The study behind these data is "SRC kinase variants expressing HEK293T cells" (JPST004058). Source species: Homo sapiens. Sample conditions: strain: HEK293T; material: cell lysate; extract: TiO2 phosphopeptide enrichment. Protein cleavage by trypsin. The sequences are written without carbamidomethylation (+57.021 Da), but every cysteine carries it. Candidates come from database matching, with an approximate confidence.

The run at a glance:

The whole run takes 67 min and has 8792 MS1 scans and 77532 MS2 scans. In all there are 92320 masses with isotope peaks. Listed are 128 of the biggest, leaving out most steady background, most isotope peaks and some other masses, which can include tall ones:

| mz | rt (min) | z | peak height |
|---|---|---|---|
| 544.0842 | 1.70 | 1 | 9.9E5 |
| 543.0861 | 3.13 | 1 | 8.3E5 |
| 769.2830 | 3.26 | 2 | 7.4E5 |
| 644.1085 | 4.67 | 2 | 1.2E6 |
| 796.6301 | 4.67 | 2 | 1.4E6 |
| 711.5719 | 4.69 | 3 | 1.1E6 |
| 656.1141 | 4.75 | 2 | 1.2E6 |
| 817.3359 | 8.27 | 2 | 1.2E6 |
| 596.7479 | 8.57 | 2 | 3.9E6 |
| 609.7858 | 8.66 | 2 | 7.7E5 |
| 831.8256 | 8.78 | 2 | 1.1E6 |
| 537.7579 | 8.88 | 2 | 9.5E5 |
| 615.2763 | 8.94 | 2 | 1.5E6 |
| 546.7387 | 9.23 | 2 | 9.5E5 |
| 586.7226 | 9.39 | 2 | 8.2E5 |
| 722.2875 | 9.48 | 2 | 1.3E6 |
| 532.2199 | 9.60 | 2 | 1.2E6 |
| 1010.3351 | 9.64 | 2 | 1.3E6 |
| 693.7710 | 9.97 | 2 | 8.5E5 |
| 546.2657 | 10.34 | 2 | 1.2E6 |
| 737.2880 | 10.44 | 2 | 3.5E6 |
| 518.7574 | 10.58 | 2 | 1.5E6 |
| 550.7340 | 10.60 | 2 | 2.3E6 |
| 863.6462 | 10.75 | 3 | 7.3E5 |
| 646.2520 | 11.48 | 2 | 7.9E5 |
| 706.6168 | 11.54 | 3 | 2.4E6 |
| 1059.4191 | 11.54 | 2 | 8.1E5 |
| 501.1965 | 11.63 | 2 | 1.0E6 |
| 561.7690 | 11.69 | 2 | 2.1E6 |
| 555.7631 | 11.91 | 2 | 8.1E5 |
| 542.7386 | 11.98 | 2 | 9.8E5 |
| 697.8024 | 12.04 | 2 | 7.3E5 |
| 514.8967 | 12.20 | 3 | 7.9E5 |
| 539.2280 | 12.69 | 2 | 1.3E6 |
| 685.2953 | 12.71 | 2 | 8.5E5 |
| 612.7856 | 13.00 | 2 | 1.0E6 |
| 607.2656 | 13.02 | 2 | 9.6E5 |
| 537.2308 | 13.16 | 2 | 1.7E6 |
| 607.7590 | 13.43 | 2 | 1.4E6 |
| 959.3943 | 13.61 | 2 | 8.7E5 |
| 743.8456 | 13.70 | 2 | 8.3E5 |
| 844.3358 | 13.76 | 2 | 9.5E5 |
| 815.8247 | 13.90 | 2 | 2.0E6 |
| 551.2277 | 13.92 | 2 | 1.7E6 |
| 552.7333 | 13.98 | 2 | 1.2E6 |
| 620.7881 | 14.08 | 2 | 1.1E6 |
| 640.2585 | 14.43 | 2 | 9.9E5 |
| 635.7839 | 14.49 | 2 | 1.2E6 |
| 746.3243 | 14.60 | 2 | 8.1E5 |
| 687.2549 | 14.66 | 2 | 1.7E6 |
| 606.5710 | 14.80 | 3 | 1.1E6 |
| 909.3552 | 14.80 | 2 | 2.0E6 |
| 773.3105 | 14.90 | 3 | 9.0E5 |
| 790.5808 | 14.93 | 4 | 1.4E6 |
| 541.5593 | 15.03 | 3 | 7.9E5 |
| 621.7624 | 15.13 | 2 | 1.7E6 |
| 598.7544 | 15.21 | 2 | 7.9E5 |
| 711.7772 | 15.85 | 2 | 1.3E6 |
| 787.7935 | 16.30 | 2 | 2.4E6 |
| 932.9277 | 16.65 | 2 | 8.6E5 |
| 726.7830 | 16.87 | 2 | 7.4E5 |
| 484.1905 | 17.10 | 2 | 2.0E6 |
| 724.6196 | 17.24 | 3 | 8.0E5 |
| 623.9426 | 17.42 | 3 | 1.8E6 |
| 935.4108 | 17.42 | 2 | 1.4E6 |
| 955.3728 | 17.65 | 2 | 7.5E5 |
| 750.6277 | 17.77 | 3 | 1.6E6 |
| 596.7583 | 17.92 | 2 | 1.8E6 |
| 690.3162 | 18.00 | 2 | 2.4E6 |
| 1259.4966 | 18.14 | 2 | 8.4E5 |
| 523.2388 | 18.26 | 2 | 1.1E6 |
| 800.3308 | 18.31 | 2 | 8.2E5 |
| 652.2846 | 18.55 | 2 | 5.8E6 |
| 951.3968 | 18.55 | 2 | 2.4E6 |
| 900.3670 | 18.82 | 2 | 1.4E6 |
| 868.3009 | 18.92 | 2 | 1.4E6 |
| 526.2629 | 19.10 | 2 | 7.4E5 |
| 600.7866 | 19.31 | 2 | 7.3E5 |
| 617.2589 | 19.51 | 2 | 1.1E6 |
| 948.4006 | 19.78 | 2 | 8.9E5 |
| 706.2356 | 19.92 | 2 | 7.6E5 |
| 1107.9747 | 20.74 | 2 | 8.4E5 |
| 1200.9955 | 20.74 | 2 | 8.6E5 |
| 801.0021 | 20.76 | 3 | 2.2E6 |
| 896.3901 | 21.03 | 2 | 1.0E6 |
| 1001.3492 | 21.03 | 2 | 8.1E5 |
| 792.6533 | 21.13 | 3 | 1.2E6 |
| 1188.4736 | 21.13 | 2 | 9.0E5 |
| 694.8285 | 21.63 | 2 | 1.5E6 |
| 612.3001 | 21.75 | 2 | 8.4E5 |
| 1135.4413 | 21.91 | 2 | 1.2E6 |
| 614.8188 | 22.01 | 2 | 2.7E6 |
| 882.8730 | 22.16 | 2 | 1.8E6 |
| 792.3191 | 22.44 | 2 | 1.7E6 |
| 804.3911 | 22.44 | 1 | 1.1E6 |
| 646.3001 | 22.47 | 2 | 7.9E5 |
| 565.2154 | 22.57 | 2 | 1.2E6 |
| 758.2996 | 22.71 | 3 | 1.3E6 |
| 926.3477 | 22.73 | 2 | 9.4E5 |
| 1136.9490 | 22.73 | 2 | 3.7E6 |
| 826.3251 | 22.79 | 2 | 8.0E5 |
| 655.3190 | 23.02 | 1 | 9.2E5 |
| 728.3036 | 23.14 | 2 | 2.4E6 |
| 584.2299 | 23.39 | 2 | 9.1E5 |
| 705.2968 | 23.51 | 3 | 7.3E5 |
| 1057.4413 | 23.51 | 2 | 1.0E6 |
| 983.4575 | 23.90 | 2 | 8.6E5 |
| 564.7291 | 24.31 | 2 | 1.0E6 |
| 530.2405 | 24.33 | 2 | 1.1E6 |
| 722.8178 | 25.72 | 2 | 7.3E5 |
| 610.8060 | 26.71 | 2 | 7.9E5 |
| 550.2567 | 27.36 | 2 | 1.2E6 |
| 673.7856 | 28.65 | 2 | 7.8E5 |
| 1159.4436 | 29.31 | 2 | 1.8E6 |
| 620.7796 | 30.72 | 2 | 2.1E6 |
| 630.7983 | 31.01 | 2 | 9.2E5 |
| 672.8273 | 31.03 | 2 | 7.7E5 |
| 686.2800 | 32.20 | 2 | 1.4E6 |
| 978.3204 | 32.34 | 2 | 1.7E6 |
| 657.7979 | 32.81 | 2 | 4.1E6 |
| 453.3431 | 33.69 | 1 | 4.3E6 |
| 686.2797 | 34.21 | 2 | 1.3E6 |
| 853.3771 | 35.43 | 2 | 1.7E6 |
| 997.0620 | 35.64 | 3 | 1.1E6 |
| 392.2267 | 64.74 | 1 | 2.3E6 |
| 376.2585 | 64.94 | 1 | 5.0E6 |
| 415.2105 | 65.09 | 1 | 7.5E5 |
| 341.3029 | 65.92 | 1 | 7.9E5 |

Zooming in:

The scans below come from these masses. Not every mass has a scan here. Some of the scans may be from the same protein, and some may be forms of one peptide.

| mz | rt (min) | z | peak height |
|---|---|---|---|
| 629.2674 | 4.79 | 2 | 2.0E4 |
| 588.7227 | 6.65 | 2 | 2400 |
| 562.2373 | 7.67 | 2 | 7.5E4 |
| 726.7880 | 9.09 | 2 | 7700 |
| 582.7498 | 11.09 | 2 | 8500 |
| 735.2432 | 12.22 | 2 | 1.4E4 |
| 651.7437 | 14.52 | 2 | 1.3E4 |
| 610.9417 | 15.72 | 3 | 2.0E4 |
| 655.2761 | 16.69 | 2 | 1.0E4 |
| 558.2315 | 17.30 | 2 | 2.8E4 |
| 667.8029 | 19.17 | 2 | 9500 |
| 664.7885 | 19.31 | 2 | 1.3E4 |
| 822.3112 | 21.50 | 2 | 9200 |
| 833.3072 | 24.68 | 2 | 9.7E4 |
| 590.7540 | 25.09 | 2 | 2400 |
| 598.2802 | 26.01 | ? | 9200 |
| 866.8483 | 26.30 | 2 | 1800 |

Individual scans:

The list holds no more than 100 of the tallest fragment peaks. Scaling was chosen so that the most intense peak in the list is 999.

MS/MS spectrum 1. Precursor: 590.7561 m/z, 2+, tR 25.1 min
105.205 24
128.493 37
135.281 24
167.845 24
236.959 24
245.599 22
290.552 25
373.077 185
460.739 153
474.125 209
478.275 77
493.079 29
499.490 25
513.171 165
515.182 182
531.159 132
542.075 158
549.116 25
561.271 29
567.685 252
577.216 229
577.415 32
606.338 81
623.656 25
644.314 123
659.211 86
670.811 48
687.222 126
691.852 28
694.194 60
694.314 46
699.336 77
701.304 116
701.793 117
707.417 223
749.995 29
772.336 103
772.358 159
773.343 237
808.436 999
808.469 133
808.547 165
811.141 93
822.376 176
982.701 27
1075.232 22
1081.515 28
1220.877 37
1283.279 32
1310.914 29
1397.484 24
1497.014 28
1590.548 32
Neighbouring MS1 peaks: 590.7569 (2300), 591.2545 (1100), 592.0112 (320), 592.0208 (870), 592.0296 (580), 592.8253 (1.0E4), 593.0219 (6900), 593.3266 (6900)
Proposed sequence: Y(+79.97)ETTQVFGR (prob. 99%)
Source protein: Histone acetyltransferase KAT2B (KAT2B, Q92831)
Ion assignments: [(474.125, "b(3)"), (373.077, "b(2)"), (606.338, "y(5)"), (478.275, "y(4)")]

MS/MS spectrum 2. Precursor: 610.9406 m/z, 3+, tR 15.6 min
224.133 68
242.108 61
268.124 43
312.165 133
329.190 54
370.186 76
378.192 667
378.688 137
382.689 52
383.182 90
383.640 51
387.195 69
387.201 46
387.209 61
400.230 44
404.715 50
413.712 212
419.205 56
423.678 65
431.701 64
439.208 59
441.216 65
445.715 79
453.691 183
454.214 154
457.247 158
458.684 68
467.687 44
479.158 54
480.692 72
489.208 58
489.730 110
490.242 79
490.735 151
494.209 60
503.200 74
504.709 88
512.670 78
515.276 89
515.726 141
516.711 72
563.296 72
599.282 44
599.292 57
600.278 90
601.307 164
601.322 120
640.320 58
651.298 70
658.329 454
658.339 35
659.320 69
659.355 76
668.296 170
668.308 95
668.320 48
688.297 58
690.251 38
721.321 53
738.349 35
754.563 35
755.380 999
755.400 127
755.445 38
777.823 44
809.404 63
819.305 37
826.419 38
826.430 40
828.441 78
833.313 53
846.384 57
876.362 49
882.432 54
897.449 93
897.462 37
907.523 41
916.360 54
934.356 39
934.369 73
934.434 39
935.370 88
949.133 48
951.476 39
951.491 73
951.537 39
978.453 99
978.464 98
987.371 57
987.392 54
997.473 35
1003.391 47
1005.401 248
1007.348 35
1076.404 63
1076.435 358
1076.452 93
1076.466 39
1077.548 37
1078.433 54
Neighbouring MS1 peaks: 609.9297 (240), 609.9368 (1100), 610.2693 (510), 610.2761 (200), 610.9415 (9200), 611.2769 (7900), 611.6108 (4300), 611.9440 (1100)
Proposed sequence: TERPDS(+79.97)PAAAPGSGGAPGR (prob. 99%)
Source protein: Sal-like protein 3 (SALL3, Q9BXA9)
Ion assignments: [(755.380, "y(9)"), (378.192, "y(9) 2+"), (658.329, "y(8)"), (1076.435, "b(10)"), (1005.401, "b(9)"), (413.712, "y(10) 2+"), (668.296, "b(6)-H3PO4"), (601.307, "y(7)"), (457.247, "y(5)"), (454.214, "b(9)-H3PO4 2+"), (312.165, "y(3)-NH3"), (489.730, "b(10)-H3PO4 2+"), (978.464, "b(10)-H3PO4"), (897.449, "y(11)"), (383.182, "b(7)-H3PO4 2+"), (503.200, "b(9) 2+"), (934.369, "b(8)"), (458.684, "b(8)-H2O 2+"), (809.404, "y(10)-NH3"), (494.209, "b(9)-H2O 2+"), (640.320, "y(8)-H2O"), (329.190, "y(3)"), (916.360, "b(8)-H2O"), (987.392, "b(9)-H2O"), (383.640, "b(6) 2+"), (404.715, "y(10)-H2O 2+"), (387.201, "b(3)"), (400.230, "y(4)"), (599.282, "b(5)"), (467.687, "b(8) 2+"), (951.476, "y(12)-NH3"), (826.419, "y(10)"), (738.349, "y(9)-NH3")]

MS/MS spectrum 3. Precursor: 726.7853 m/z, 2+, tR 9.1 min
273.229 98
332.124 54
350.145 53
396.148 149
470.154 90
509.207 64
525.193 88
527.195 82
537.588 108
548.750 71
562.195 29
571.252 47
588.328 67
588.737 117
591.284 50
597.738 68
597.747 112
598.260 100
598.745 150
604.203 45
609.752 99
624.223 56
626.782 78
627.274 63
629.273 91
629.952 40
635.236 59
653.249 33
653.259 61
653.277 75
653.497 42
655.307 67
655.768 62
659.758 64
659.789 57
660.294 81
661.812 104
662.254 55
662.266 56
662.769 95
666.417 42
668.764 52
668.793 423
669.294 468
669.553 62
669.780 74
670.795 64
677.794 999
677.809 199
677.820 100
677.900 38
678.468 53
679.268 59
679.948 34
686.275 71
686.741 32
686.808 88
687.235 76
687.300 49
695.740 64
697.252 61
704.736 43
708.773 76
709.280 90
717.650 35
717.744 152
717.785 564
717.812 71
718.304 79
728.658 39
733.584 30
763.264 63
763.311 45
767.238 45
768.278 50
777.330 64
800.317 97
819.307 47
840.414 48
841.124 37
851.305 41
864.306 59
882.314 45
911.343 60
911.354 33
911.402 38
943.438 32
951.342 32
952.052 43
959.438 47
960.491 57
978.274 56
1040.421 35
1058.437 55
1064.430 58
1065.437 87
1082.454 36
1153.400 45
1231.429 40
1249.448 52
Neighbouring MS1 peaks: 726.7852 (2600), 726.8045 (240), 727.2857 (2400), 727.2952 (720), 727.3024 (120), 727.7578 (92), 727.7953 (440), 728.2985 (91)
Proposed sequence: EEHEQNDS(+79.97)ISGK (prob. 50%) / EEHEQNDSIS(+79.97)GK (prob. 50%)
Source protein: PHD finger protein 3 (PHF3, Q92576)
Ion assignments (first sequence): [(677.794, "p-H3PO4 2+"), (717.785, "p-H2O 2+"), (396.148, "b(3)"), (588.737, "y(10)-H2O 2+"), (597.747, "y(10) 2+"), (800.317, "y(7)"), (525.193, "b(4)"), (686.275, "y(6)"), (548.750, "y(10)-H3PO4 2+"), (509.207, "internal HEQN"), (653.259, "y(11)-H2O 2+"), (635.236, "b(5)-H2O"), (864.306, "b(7)-H2O"), (1064.430, "b(9)-H3PO4"), (662.266, "y(11) 2+"), (1249.448, "b(10)"), (571.252, "y(5)"), (959.438, "y(9)-H3PO4"), (882.314, "b(7)"), (1231.429, "b(10)-H2O"), (653.249, "b(5)"), (911.354, "y(8)-NH3"), (951.342, "b(8)-H3PO4")]

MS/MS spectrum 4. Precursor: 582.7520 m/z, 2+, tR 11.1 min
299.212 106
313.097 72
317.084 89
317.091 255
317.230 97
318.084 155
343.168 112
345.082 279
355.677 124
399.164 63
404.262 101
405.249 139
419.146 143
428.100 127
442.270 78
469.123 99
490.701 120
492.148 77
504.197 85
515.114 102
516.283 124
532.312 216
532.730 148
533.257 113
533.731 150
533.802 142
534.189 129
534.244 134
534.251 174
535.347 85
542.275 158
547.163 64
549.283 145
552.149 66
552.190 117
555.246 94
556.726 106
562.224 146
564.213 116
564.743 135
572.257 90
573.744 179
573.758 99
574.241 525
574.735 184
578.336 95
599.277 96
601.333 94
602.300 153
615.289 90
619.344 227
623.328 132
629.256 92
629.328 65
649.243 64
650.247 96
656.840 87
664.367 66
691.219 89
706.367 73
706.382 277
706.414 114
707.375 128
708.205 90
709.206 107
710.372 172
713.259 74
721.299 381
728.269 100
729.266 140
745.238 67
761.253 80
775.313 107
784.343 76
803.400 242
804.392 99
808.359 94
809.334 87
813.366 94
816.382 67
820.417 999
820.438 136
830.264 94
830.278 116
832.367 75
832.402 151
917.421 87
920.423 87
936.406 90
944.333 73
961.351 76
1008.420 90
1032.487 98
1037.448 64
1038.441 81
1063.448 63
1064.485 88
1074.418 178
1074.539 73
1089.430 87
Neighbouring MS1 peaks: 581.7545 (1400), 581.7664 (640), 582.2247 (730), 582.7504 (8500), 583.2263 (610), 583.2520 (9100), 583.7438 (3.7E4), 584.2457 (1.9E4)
Proposed sequence: TY(+79.97)NSSQSIGK (prob. 99%)
Source protein: Zinc finger protein 292 (ZNF292, O60281)
Ion assignments: [(820.417, "y(8)"), (574.241, "p-NH3 2+"), (345.082, "b(2)"), (317.091, "a(2)"), (803.400, "y(8)-NH3"), (619.344, "y(6)"), (532.312, "y(5)"), (573.744, "p-H2O 2+"), (830.278, "b(7)-H2O"), (601.333, "y(6)-H2O"), (761.253, "b(6)"), (961.351, "b(8)"), (706.367, "y(7)"), (944.333, "b(8)-NH3"), (1063.448, "y(9)")]

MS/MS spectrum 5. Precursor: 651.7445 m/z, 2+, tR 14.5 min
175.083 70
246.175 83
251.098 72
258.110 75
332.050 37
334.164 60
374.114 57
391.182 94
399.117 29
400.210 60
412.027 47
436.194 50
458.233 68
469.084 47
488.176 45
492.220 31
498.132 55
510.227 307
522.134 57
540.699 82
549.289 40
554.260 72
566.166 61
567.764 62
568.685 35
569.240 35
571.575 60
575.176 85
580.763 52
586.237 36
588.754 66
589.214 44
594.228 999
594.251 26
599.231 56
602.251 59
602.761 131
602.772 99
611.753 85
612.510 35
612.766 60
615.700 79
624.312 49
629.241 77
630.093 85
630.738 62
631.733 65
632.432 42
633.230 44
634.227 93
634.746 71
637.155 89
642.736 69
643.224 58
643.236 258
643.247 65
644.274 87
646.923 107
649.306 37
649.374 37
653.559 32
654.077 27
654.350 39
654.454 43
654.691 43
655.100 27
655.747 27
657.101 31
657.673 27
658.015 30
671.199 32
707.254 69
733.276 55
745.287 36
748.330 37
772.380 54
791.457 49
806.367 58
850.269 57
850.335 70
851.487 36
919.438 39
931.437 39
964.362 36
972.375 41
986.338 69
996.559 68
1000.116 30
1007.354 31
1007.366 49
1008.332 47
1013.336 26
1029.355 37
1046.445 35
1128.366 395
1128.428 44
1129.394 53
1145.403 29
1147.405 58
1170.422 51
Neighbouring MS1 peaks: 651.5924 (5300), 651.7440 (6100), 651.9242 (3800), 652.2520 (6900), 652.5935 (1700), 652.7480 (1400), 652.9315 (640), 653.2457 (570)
Proposed sequence: DYY(+79.97)DRGYDR (prob. 85%) / DY(+79.97)YDRGYDR (prob. 10%)
Source protein: Transformer-2 protein homolog beta (TRA2B, P62995)
Ion assignments (first sequence): [(594.228, "y(8) 2+"), (1128.366, "b(8)"), (510.227, "y(4)"), (602.761, "p-H3PO4 2+"), (391.182, "y(6) 2+"), (637.155, "b(4)"), (251.098, "a(2)"), (642.736, "p-H2O 2+"), (643.224, "p-NH3 2+"), (522.134, "b(3)"), (850.269, "b(6)"), (1170.422, "y(8)-NH3"), (1007.366, "y(7)-NH3"), (649.306, "y(5)-NH3"), (492.220, "y(4)-H2O"), (1013.336, "b(7)")]

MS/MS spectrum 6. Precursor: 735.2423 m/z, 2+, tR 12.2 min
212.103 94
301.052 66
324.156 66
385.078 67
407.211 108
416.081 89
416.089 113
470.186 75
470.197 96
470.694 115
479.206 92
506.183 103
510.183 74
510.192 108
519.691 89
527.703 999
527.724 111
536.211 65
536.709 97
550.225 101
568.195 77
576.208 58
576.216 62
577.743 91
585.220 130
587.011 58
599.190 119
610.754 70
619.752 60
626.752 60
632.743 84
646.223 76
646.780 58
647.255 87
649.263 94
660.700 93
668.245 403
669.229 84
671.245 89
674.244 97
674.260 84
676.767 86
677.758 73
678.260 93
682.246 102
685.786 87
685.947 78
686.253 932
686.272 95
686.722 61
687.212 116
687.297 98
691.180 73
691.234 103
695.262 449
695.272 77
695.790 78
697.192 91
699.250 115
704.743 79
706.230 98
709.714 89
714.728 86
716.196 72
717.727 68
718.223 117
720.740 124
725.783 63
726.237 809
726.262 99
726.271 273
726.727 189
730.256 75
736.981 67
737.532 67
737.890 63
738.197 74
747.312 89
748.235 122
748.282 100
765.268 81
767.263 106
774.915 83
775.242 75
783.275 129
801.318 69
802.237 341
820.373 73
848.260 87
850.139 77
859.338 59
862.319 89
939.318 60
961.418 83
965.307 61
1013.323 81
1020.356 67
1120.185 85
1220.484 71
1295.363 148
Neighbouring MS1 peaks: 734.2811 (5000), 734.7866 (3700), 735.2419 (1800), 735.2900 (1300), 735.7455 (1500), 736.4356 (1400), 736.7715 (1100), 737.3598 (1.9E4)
Proposed sequence: GY(+79.97)DDRDYY(+79.97)SR (prob. 90%) / GY(+79.97)DDRDY(+79.97)YSR (prob. 10%)
Source protein: Transformer-2 protein homolog beta (TRA2B, P62995)
Ion assignments (first sequence): [(527.703, "y(7) 2+"), (686.253, "p-H3PO4 2+"), (726.237, "p-H2O 2+"), (668.245, "y(4)"), (802.237, "b(6)"), (726.727, "p-NH3 2+"), (1295.363, "b(9)"), (585.220, "y(8) 2+"), (783.275, "y(5)"), (687.212, "b(5)"), (416.089, "b(3)"), (550.225, "internal DRDY"), (765.268, "y(5)-H2O"), (470.186, "y(6) 2+"), (301.052, "b(2)"), (965.307, "b(7)"), (576.208, "y(8)-H2O 2+")]

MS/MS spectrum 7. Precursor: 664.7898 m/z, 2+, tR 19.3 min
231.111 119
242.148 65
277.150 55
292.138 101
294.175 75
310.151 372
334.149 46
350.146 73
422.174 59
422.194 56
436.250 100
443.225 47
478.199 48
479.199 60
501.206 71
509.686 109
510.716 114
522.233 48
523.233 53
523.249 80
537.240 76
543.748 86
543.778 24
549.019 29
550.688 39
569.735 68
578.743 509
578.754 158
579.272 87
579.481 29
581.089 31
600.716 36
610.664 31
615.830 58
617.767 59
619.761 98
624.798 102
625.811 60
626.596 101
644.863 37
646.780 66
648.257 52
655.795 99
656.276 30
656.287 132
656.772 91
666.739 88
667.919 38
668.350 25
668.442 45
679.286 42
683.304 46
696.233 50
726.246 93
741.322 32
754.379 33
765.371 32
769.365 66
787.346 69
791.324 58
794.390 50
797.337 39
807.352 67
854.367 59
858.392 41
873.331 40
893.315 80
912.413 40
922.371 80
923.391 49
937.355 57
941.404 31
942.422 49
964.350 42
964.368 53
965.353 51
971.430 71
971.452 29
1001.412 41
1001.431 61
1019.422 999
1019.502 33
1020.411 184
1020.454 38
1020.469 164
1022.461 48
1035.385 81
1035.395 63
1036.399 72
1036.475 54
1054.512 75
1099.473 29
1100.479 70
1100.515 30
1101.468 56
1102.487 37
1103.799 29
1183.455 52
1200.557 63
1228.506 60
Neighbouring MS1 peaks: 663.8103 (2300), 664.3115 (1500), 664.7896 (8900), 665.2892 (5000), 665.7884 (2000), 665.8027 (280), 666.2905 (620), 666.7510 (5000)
Proposed sequence: TAHPDQY(+79.97)AAFK (prob. 99%)
Source protein: Zinc finger protein 292 (ZNF292, O60281)
Ion assignments: [(1019.422, "y(8)"), (578.743, "y(9) 2+"), (310.151, "b(3)"), (509.686, "b(9)-NH3 2+"), (292.138, "b(3)-H2O"), (436.250, "y(4)"), (726.246, "internal PDQY(+79.97)AA"), (893.315, "b(7)"), (922.371, "y(7)"), (350.146, "internal HPD"), (1036.399, "b(9) iso1"), (501.206, "y(8)-H2O 2+"), (569.735, "y(9)-H2O 2+"), (807.352, "y(6)"), (1035.395, "b(9)"), (277.150, "y(2)-NH3"), (522.233, "b(5)"), (679.286, "y(5)"), (964.350, "b(8)"), (1001.412, "y(8)-H2O"), (656.276, "p-NH3 2+")]

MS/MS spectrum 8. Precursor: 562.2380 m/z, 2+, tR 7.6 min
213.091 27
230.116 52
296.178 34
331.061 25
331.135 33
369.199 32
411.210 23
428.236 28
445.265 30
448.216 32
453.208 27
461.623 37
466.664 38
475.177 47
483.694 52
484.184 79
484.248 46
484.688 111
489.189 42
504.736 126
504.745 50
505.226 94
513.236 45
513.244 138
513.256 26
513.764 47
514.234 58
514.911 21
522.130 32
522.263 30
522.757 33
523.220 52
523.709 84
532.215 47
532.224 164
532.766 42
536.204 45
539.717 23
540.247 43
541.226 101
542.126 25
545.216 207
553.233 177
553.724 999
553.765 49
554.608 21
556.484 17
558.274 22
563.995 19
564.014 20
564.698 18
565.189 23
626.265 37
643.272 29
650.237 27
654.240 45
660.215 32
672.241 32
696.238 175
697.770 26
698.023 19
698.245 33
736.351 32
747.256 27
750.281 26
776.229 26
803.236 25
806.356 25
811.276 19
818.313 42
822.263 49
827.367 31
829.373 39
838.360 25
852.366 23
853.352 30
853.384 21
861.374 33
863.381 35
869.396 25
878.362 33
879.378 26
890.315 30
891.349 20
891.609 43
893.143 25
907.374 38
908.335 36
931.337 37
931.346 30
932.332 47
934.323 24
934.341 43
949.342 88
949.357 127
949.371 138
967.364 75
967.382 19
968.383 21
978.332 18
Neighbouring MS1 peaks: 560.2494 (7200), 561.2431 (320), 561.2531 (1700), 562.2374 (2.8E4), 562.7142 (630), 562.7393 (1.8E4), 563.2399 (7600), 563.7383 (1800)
Proposed sequence: RRDY(+79.97)YDR (prob. 95%)
Source protein: Transformer-2 protein homolog beta (TRA2B, P62995)
Ion assignments: [(553.724, "p-NH3 2+"), (553.233, "p-H2O 2+"), (696.238, "y(4)"), (513.244, "p-H3PO4 2+"), (949.357, "b(6)"), (484.184, "y(6) 2+"), (967.364, "y(6)"), (475.177, "b(6) 2+"), (932.332, "b(6)-NH3"), (654.240, "b(4)-NH3"), (466.664, "b(6)-NH3 2+"), (522.130, "internal DY(+79.97)Y"), (931.346, "b(6)-H2O"), (428.236, "b(3)"), (453.208, "y(3)"), (411.210, "b(3)-NH3")]

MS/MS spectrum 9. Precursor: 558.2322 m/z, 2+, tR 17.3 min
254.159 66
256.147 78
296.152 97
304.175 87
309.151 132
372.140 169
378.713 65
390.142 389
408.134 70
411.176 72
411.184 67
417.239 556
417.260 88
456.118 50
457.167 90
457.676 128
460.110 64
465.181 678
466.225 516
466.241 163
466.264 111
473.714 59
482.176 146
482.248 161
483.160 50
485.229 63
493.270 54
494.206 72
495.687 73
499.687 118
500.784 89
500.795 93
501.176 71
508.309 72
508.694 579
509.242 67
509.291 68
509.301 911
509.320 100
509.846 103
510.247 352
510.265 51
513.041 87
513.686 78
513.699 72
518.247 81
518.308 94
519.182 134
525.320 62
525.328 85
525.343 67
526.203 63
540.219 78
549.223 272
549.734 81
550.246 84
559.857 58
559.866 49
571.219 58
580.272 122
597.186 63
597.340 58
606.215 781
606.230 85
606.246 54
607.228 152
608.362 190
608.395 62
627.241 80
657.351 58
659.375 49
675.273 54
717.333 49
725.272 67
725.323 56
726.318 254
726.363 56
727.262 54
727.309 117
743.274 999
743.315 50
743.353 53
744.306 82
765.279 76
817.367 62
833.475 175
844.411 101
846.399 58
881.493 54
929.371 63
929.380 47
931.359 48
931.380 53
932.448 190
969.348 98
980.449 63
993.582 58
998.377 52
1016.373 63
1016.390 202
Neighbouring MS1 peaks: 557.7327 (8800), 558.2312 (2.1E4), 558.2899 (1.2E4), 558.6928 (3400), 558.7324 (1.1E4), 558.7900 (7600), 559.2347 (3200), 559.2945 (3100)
Proposed sequence: VSWHSEY(+79.97)K (prob. 99%)
Source protein: RNA-binding motif protein, X-linked 2 (RBMX2, Q9Y388)
Ion assignments: [(743.274, "y(5)"), (606.215, "y(4)"), (465.181, "y(6) 2+"), (508.694, "y(7) 2+"), (390.142, "y(2)"), (510.247, "b(4)"), (549.223, "p-H2O 2+"), (726.318, "b(6)"), (1016.390, "y(7)"), (372.140, "y(5) 2+"), (482.248, "a(4)"), (519.182, "y(3)"), (499.687, "y(7)-H2O 2+"), (969.348, "b(7)"), (540.219, "internal WHSE"), (411.176, "internal SWH"), (501.176, "y(3)-H2O"), (509.242, "p-H3PO4 2+"), (725.272, "y(5)-H2O"), (460.110, "internal SEY(+79.97)"), (998.377, "y(7)-H2O")]

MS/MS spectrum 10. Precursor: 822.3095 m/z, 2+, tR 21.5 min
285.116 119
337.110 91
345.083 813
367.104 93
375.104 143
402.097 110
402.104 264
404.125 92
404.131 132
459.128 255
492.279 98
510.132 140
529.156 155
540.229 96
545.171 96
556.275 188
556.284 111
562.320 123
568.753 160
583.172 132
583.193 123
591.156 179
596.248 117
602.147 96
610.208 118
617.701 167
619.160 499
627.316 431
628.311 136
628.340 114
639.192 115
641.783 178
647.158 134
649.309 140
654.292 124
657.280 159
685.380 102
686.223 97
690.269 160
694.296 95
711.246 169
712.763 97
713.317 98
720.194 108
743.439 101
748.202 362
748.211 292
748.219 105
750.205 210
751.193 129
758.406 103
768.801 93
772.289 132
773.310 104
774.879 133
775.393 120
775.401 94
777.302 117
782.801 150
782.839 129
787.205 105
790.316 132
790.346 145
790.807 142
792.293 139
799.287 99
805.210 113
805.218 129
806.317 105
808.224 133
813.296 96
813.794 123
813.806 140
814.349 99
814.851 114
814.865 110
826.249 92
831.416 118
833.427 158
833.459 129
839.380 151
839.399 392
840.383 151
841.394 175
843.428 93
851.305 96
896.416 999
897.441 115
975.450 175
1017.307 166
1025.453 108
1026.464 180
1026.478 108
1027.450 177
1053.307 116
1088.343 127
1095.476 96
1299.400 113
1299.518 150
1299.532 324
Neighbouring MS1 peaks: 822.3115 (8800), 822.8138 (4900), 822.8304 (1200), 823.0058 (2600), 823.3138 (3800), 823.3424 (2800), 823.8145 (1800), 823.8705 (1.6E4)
Proposed sequence: TY(+79.97)GGCEGPDAM(+15.99)YVK (prob. 99%)
Source protein: Elongin-C (ELOC, Q15369)
Ion assignments: [(896.416, "y(8)"), (345.083, "b(2)"), (619.160, "b(5)"), (627.316, "y(5)"), (839.399, "y(7)"), (748.202, "b(6)"), (1299.532, "y(12)"), (402.104, "b(3)"), (459.128, "b(4)"), (1017.307, "b(9)"), (790.316, "p-CH4SO 2+"), (805.218, "b(7)"), (1088.343, "b(10)"), (813.794, "p-NH3 2+"), (556.284, "y(4)"), (1025.453, "y(9)"), (787.205, "b(7)-H2O"), (773.310, "p-H3PO4 2+"), (492.279, "y(4)-CH4SO"), (813.296, "p-H2O 2+"), (775.401, "y(7)-CH4SO"), (404.125, "internal GGCE")]

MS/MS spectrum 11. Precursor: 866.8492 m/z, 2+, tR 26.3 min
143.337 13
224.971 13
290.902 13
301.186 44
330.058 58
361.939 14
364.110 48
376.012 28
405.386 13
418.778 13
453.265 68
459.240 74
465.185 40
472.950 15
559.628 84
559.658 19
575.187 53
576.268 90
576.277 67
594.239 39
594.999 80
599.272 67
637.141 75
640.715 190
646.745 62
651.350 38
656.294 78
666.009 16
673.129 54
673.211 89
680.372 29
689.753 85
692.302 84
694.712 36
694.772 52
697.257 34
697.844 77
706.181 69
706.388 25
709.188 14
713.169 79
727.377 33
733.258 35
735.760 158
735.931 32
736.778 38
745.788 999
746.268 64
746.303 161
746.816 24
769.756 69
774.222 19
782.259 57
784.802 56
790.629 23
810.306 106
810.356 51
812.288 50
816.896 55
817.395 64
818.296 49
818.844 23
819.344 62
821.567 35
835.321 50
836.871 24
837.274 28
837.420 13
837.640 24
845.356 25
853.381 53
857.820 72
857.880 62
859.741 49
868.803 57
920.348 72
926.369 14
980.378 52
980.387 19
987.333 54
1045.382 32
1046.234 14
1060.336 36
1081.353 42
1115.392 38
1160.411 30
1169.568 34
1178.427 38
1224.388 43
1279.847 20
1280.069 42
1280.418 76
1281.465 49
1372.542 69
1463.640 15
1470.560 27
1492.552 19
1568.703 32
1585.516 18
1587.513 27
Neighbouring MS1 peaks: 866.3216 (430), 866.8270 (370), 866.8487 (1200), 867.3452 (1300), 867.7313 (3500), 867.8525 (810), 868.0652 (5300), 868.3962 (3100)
Proposed sequence: IEPLGY(+79.97)CEDAESNR (prob. 90%)
Source protein: PHD finger protein 3 (PHF3, Q92576)
Ion assignments: [(745.788, "y(12) 2+"), (640.715, "y(10) 2+"), (810.306, "y(13) 2+"), (1280.418, "y(10)"), (453.265, "b(4)"), (576.277, "y(5)"), (980.378, "y(8)"), (736.778, "y(12)-H2O 2+"), (697.257, "y(11) 2+")]

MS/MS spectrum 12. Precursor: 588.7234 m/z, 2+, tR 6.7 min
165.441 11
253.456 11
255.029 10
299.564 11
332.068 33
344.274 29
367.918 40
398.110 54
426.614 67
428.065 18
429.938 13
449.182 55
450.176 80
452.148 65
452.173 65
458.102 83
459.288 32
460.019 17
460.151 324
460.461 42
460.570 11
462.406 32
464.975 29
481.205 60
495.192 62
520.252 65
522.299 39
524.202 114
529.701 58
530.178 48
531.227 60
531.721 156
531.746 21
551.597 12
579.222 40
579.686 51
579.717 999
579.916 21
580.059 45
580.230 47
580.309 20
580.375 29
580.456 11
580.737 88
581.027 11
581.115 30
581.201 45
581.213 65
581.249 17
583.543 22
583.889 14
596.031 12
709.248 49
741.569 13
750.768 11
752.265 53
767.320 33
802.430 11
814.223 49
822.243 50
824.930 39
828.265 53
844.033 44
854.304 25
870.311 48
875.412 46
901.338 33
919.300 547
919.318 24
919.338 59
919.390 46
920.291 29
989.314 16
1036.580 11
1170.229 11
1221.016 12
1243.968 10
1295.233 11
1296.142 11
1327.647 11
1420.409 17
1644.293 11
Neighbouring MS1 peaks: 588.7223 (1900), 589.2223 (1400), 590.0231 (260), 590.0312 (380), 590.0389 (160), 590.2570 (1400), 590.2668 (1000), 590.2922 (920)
Proposed sequence: EKPY(+79.97)ECDR (prob. 99%)
Source protein: Zinc finger protein 62 homolog (ZFP62, Q8NB50)
Ion assignments: [(579.717, "p-H2O 2+"), (919.300, "y(6)"), (460.151, "y(6) 2+"), (524.202, "y(7) 2+"), (450.176, "y(3)"), (822.243, "y(5)"), (709.248, "b(5)-H2O"), (581.201, "b(4)-NH3"), (579.222, "y(4)")]

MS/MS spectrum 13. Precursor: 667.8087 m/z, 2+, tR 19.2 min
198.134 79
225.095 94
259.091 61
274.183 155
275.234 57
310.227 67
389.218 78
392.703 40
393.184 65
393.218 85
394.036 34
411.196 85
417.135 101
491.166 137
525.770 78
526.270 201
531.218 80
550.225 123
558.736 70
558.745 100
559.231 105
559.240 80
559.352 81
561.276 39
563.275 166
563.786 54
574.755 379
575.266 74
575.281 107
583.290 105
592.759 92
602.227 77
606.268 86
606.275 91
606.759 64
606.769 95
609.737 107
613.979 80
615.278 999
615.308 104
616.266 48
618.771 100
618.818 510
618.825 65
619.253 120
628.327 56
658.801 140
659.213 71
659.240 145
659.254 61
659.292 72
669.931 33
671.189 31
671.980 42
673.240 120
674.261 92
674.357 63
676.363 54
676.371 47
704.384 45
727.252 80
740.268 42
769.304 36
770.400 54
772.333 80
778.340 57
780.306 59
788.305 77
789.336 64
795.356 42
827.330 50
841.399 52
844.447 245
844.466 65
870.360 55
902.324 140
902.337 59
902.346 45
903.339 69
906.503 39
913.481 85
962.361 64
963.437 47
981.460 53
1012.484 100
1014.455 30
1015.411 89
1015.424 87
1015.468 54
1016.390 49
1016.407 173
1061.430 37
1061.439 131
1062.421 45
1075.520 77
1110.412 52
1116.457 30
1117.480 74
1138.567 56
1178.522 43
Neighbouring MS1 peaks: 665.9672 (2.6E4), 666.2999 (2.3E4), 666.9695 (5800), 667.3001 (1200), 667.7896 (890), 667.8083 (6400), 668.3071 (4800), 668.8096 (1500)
Proposed sequence: VSHS(+79.97)PALSSDVR (prob. 99%)
Source protein: AT-rich interactive domain-containing protein 2 (ARID2, Q68CP9)
Ion assignments: [(618.818, "p-H3PO4 2+"), (574.755, "y(10) 2+"), (844.447, "y(8)"), (563.275, "y(5)"), (274.183, "y(2)"), (658.801, "p-H2O 2+"), (491.166, "b(4)"), (913.481, "y(9)-H3PO4"), (531.218, "b(10) 2+"), (772.333, "b(7)"), (389.218, "y(3)"), (525.770, "y(10)-H3PO4 2+"), (659.292, "p-NH3 2+"), (393.184, "b(4)-H3PO4"), (674.357, "b(7)-H3PO4"), (659.254, "b(6)"), (676.363, "y(6)"), (963.437, "b(10)-H3PO4"), (561.276, "b(6)-H3PO4"), (1061.430, "b(10)")]

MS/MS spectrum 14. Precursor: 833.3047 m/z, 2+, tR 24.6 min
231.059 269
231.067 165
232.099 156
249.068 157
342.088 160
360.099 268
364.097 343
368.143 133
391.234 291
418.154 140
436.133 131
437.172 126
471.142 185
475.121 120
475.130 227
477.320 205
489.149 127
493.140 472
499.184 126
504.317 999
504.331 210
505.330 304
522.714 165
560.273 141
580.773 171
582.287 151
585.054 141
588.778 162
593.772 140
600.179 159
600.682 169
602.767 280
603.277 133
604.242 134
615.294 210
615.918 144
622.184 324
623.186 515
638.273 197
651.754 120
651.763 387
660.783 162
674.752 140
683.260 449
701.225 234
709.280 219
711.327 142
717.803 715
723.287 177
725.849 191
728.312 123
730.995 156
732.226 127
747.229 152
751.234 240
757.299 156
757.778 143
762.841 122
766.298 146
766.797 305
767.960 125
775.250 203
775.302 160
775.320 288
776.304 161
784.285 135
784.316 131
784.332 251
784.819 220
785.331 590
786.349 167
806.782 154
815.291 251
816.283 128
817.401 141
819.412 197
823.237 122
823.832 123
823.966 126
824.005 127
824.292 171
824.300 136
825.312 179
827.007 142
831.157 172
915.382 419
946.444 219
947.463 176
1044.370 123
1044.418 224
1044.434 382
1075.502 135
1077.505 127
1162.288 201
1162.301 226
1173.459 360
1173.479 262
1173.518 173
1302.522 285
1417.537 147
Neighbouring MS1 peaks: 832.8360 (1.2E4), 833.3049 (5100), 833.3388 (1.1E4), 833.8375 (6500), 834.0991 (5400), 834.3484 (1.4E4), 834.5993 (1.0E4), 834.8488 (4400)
Proposed sequence: KYVIS(+79.97)DEEEEDDD (prob. 99%)
Source protein: RNA polymerase-associated protein LEO1 (LEO1, Q8WVC0)
Ion assignments: [(504.317, "b(4)"), (717.803, "b(12)-H3PO4 2+"), (493.140, "y(4)"), (915.382, "b(7)"), (651.763, "b(10) 2+"), (1044.434, "b(8)"), (364.097, "y(3)"), (622.184, "y(5)"), (766.797, "b(12) 2+"), (391.234, "b(3)"), (1302.522, "b(10)"), (602.767, "b(10)-H3PO4 2+"), (231.059, "y(2)-H2O"), (1173.479, "b(9)"), (751.234, "y(6)"), (475.130, "y(4)-H2O"), (1162.301, "y(9)"), (784.819, "p-H3PO4 2+ iso1"), (709.280, "b(11) 2+"), (946.444, "b(8)-H3PO4"), (786.349, "b(6)"), (522.714, "b(8) 2+"), (249.068, "y(2)"), (1417.537, "b(11)"), (757.778, "b(12)-H2O 2+"), (817.401, "b(7)-H3PO4"), (824.300, "p-H2O 2+"), (1075.502, "b(9)-H3PO4"), (784.316, "p-H3PO4 2+"), (489.149, "internal EEDD")]

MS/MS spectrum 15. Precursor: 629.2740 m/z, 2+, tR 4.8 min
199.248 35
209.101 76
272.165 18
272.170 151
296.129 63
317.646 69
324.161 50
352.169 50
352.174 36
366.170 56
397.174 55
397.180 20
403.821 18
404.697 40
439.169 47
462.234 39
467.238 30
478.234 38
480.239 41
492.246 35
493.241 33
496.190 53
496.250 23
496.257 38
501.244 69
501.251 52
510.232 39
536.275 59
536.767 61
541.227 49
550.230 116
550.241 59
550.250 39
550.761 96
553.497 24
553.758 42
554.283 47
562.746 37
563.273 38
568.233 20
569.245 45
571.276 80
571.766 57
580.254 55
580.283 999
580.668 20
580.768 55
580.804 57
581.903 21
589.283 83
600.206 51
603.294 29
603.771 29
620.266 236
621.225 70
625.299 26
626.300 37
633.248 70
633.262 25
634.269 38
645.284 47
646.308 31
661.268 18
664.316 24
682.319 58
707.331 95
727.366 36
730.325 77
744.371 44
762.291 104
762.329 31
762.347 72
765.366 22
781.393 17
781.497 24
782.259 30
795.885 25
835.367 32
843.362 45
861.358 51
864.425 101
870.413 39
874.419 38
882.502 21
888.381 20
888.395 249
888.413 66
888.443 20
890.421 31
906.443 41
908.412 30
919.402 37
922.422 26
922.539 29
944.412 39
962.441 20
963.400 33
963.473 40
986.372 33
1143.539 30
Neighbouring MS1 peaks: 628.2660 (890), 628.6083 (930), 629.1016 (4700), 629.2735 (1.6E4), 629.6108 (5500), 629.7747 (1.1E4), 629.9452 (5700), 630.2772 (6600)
Proposed sequence: SAHTVEHGS(+79.97)PR (prob. 99%)
Source protein: Scavenger receptor class F member 2 (SCARF2, Q96GP6)
Ion assignments: [(580.283, "p-H3PO4 2+"), (888.395, "b(9)-H3PO4"), (620.266, "p-H2O 2+"), (272.170, "y(2)"), (762.291, "y(6)"), (864.425, "y(8)-H3PO4"), (209.101, "internal AH"), (762.347, "b(7)"), (633.248, "y(5)"), (536.767, "y(10)-H3PO4 2+"), (550.241, "y(9) 2+"), (496.190, "y(4)"), (501.251, "y(9)-H3PO4 2+"), (861.358, "y(7)"), (541.227, "y(9)-H2O 2+"), (439.169, "y(3)"), (478.234, "b(5)-H2O"), (986.372, "b(9)"), (625.299, "b(6)"), (664.316, "y(6)-H3PO4"), (496.250, "b(5)"), (397.180, "b(4)")]

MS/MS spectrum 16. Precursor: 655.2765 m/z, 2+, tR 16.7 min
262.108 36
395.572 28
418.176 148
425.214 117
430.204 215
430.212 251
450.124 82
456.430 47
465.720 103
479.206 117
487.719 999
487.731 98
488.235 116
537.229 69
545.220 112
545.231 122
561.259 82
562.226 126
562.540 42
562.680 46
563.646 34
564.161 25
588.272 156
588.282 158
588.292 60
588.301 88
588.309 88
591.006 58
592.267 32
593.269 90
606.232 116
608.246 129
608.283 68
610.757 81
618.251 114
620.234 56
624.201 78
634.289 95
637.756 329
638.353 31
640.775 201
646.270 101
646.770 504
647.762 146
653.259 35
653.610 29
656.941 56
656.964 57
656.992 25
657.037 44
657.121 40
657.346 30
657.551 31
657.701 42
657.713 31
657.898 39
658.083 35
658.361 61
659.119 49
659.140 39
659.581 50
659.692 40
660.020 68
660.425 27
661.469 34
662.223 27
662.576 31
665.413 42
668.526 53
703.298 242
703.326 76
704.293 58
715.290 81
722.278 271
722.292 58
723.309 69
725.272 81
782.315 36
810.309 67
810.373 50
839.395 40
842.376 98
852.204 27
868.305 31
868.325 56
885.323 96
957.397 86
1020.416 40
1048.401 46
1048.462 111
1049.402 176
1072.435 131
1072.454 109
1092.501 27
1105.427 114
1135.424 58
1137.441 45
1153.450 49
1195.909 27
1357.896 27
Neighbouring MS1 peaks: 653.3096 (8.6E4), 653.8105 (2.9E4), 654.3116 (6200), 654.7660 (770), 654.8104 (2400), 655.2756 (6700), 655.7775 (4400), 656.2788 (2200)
Proposed sequence: GYDDRDYYSR (prob. 99%)
Source protein: Transformer-2 protein homolog beta (TRA2B, P62995)
Ion assignments: [(487.719, "y(7) 2+"), (646.770, "p-NH3 2+"), (722.278, "b(6)"), (703.298, "y(5)"), (430.204, "y(6) 2+"), (588.282, "y(4)"), (1072.435, "y(8)-NH3"), (545.231, "y(8) 2+"), (425.214, "y(3)"), (479.206, "y(7)-NH3 2+"), (618.251, "y(9)-NH3 2+"), (646.270, "p-H2O 2+"), (842.376, "y(6)-NH3"), (885.323, "b(7)"), (957.397, "y(7)-NH3"), (1135.424, "b(9)"), (1048.401, "b(8)"), (868.305, "b(7)-NH3")]

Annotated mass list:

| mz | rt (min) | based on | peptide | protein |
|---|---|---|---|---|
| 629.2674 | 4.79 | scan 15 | SAHTVEHGS(+79.97)PR | SCARF2 |
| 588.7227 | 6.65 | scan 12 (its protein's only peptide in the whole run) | EKPY(+79.97)ECDR | ZFP62 (rests on one peptide) |
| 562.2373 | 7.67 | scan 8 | RRDY(+79.97)YDR | TRA2B |
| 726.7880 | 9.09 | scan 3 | EEHEQNDS(+79.97)ISGK (site uncertain) | PHF3 |
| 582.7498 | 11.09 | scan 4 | TY(+79.97)NSSQSIGK | ZNF292 |
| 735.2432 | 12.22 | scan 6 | GY(+79.97)DDRDYY(+79.97)SR (site uncertain) | TRA2B |
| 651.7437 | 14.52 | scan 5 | DYY(+79.97)DRGYDR (site uncertain) | TRA2B |
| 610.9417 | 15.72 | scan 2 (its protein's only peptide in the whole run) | TERPDS(+79.97)PAAAPGSGGAPGR | SALL3 (rests on one peptide) |
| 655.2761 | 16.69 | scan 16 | GYDDRDYYSR | TRA2B |
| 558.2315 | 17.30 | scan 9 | VSWHSEY(+79.97)K | RBMX2 |
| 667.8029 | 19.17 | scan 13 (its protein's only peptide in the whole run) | VSHS(+79.97)PALSSDVR | ARID2 (rests on one peptide) |
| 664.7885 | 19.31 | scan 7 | TAHPDQY(+79.97)AAFK | ZNF292 |
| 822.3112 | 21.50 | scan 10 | TY(+79.97)GGCEGPDAM(+15.99)YVK | ELOC |
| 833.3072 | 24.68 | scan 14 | KYVIS(+79.97)DEEEEDDD | LEO1 |
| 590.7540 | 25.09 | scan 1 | Y(+79.97)ETTQVFGR | KAT2B |
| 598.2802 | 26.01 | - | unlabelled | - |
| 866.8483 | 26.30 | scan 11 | IEPLGY(+79.97)CEDAESNR | PHF3 |

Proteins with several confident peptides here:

- Scans 3 and 11: 2 peptides of PHD finger protein 3 (PHF3, Q92576). These scans cover residues 292-303 and 396-409 of its 2039 residues.
- Scans 4 and 7: 2 peptides of Zinc finger protein 292 (ZNF292, O60281). These scans cover residues 1108-1117 and 1121-1131 of its 2723 residues.
- Scans 5, 6, 8 and 16: 3 peptides of Transformer-2 protein homolog beta (TRA2B, P62995). These scans cover residues 218-238 of its 288 residues.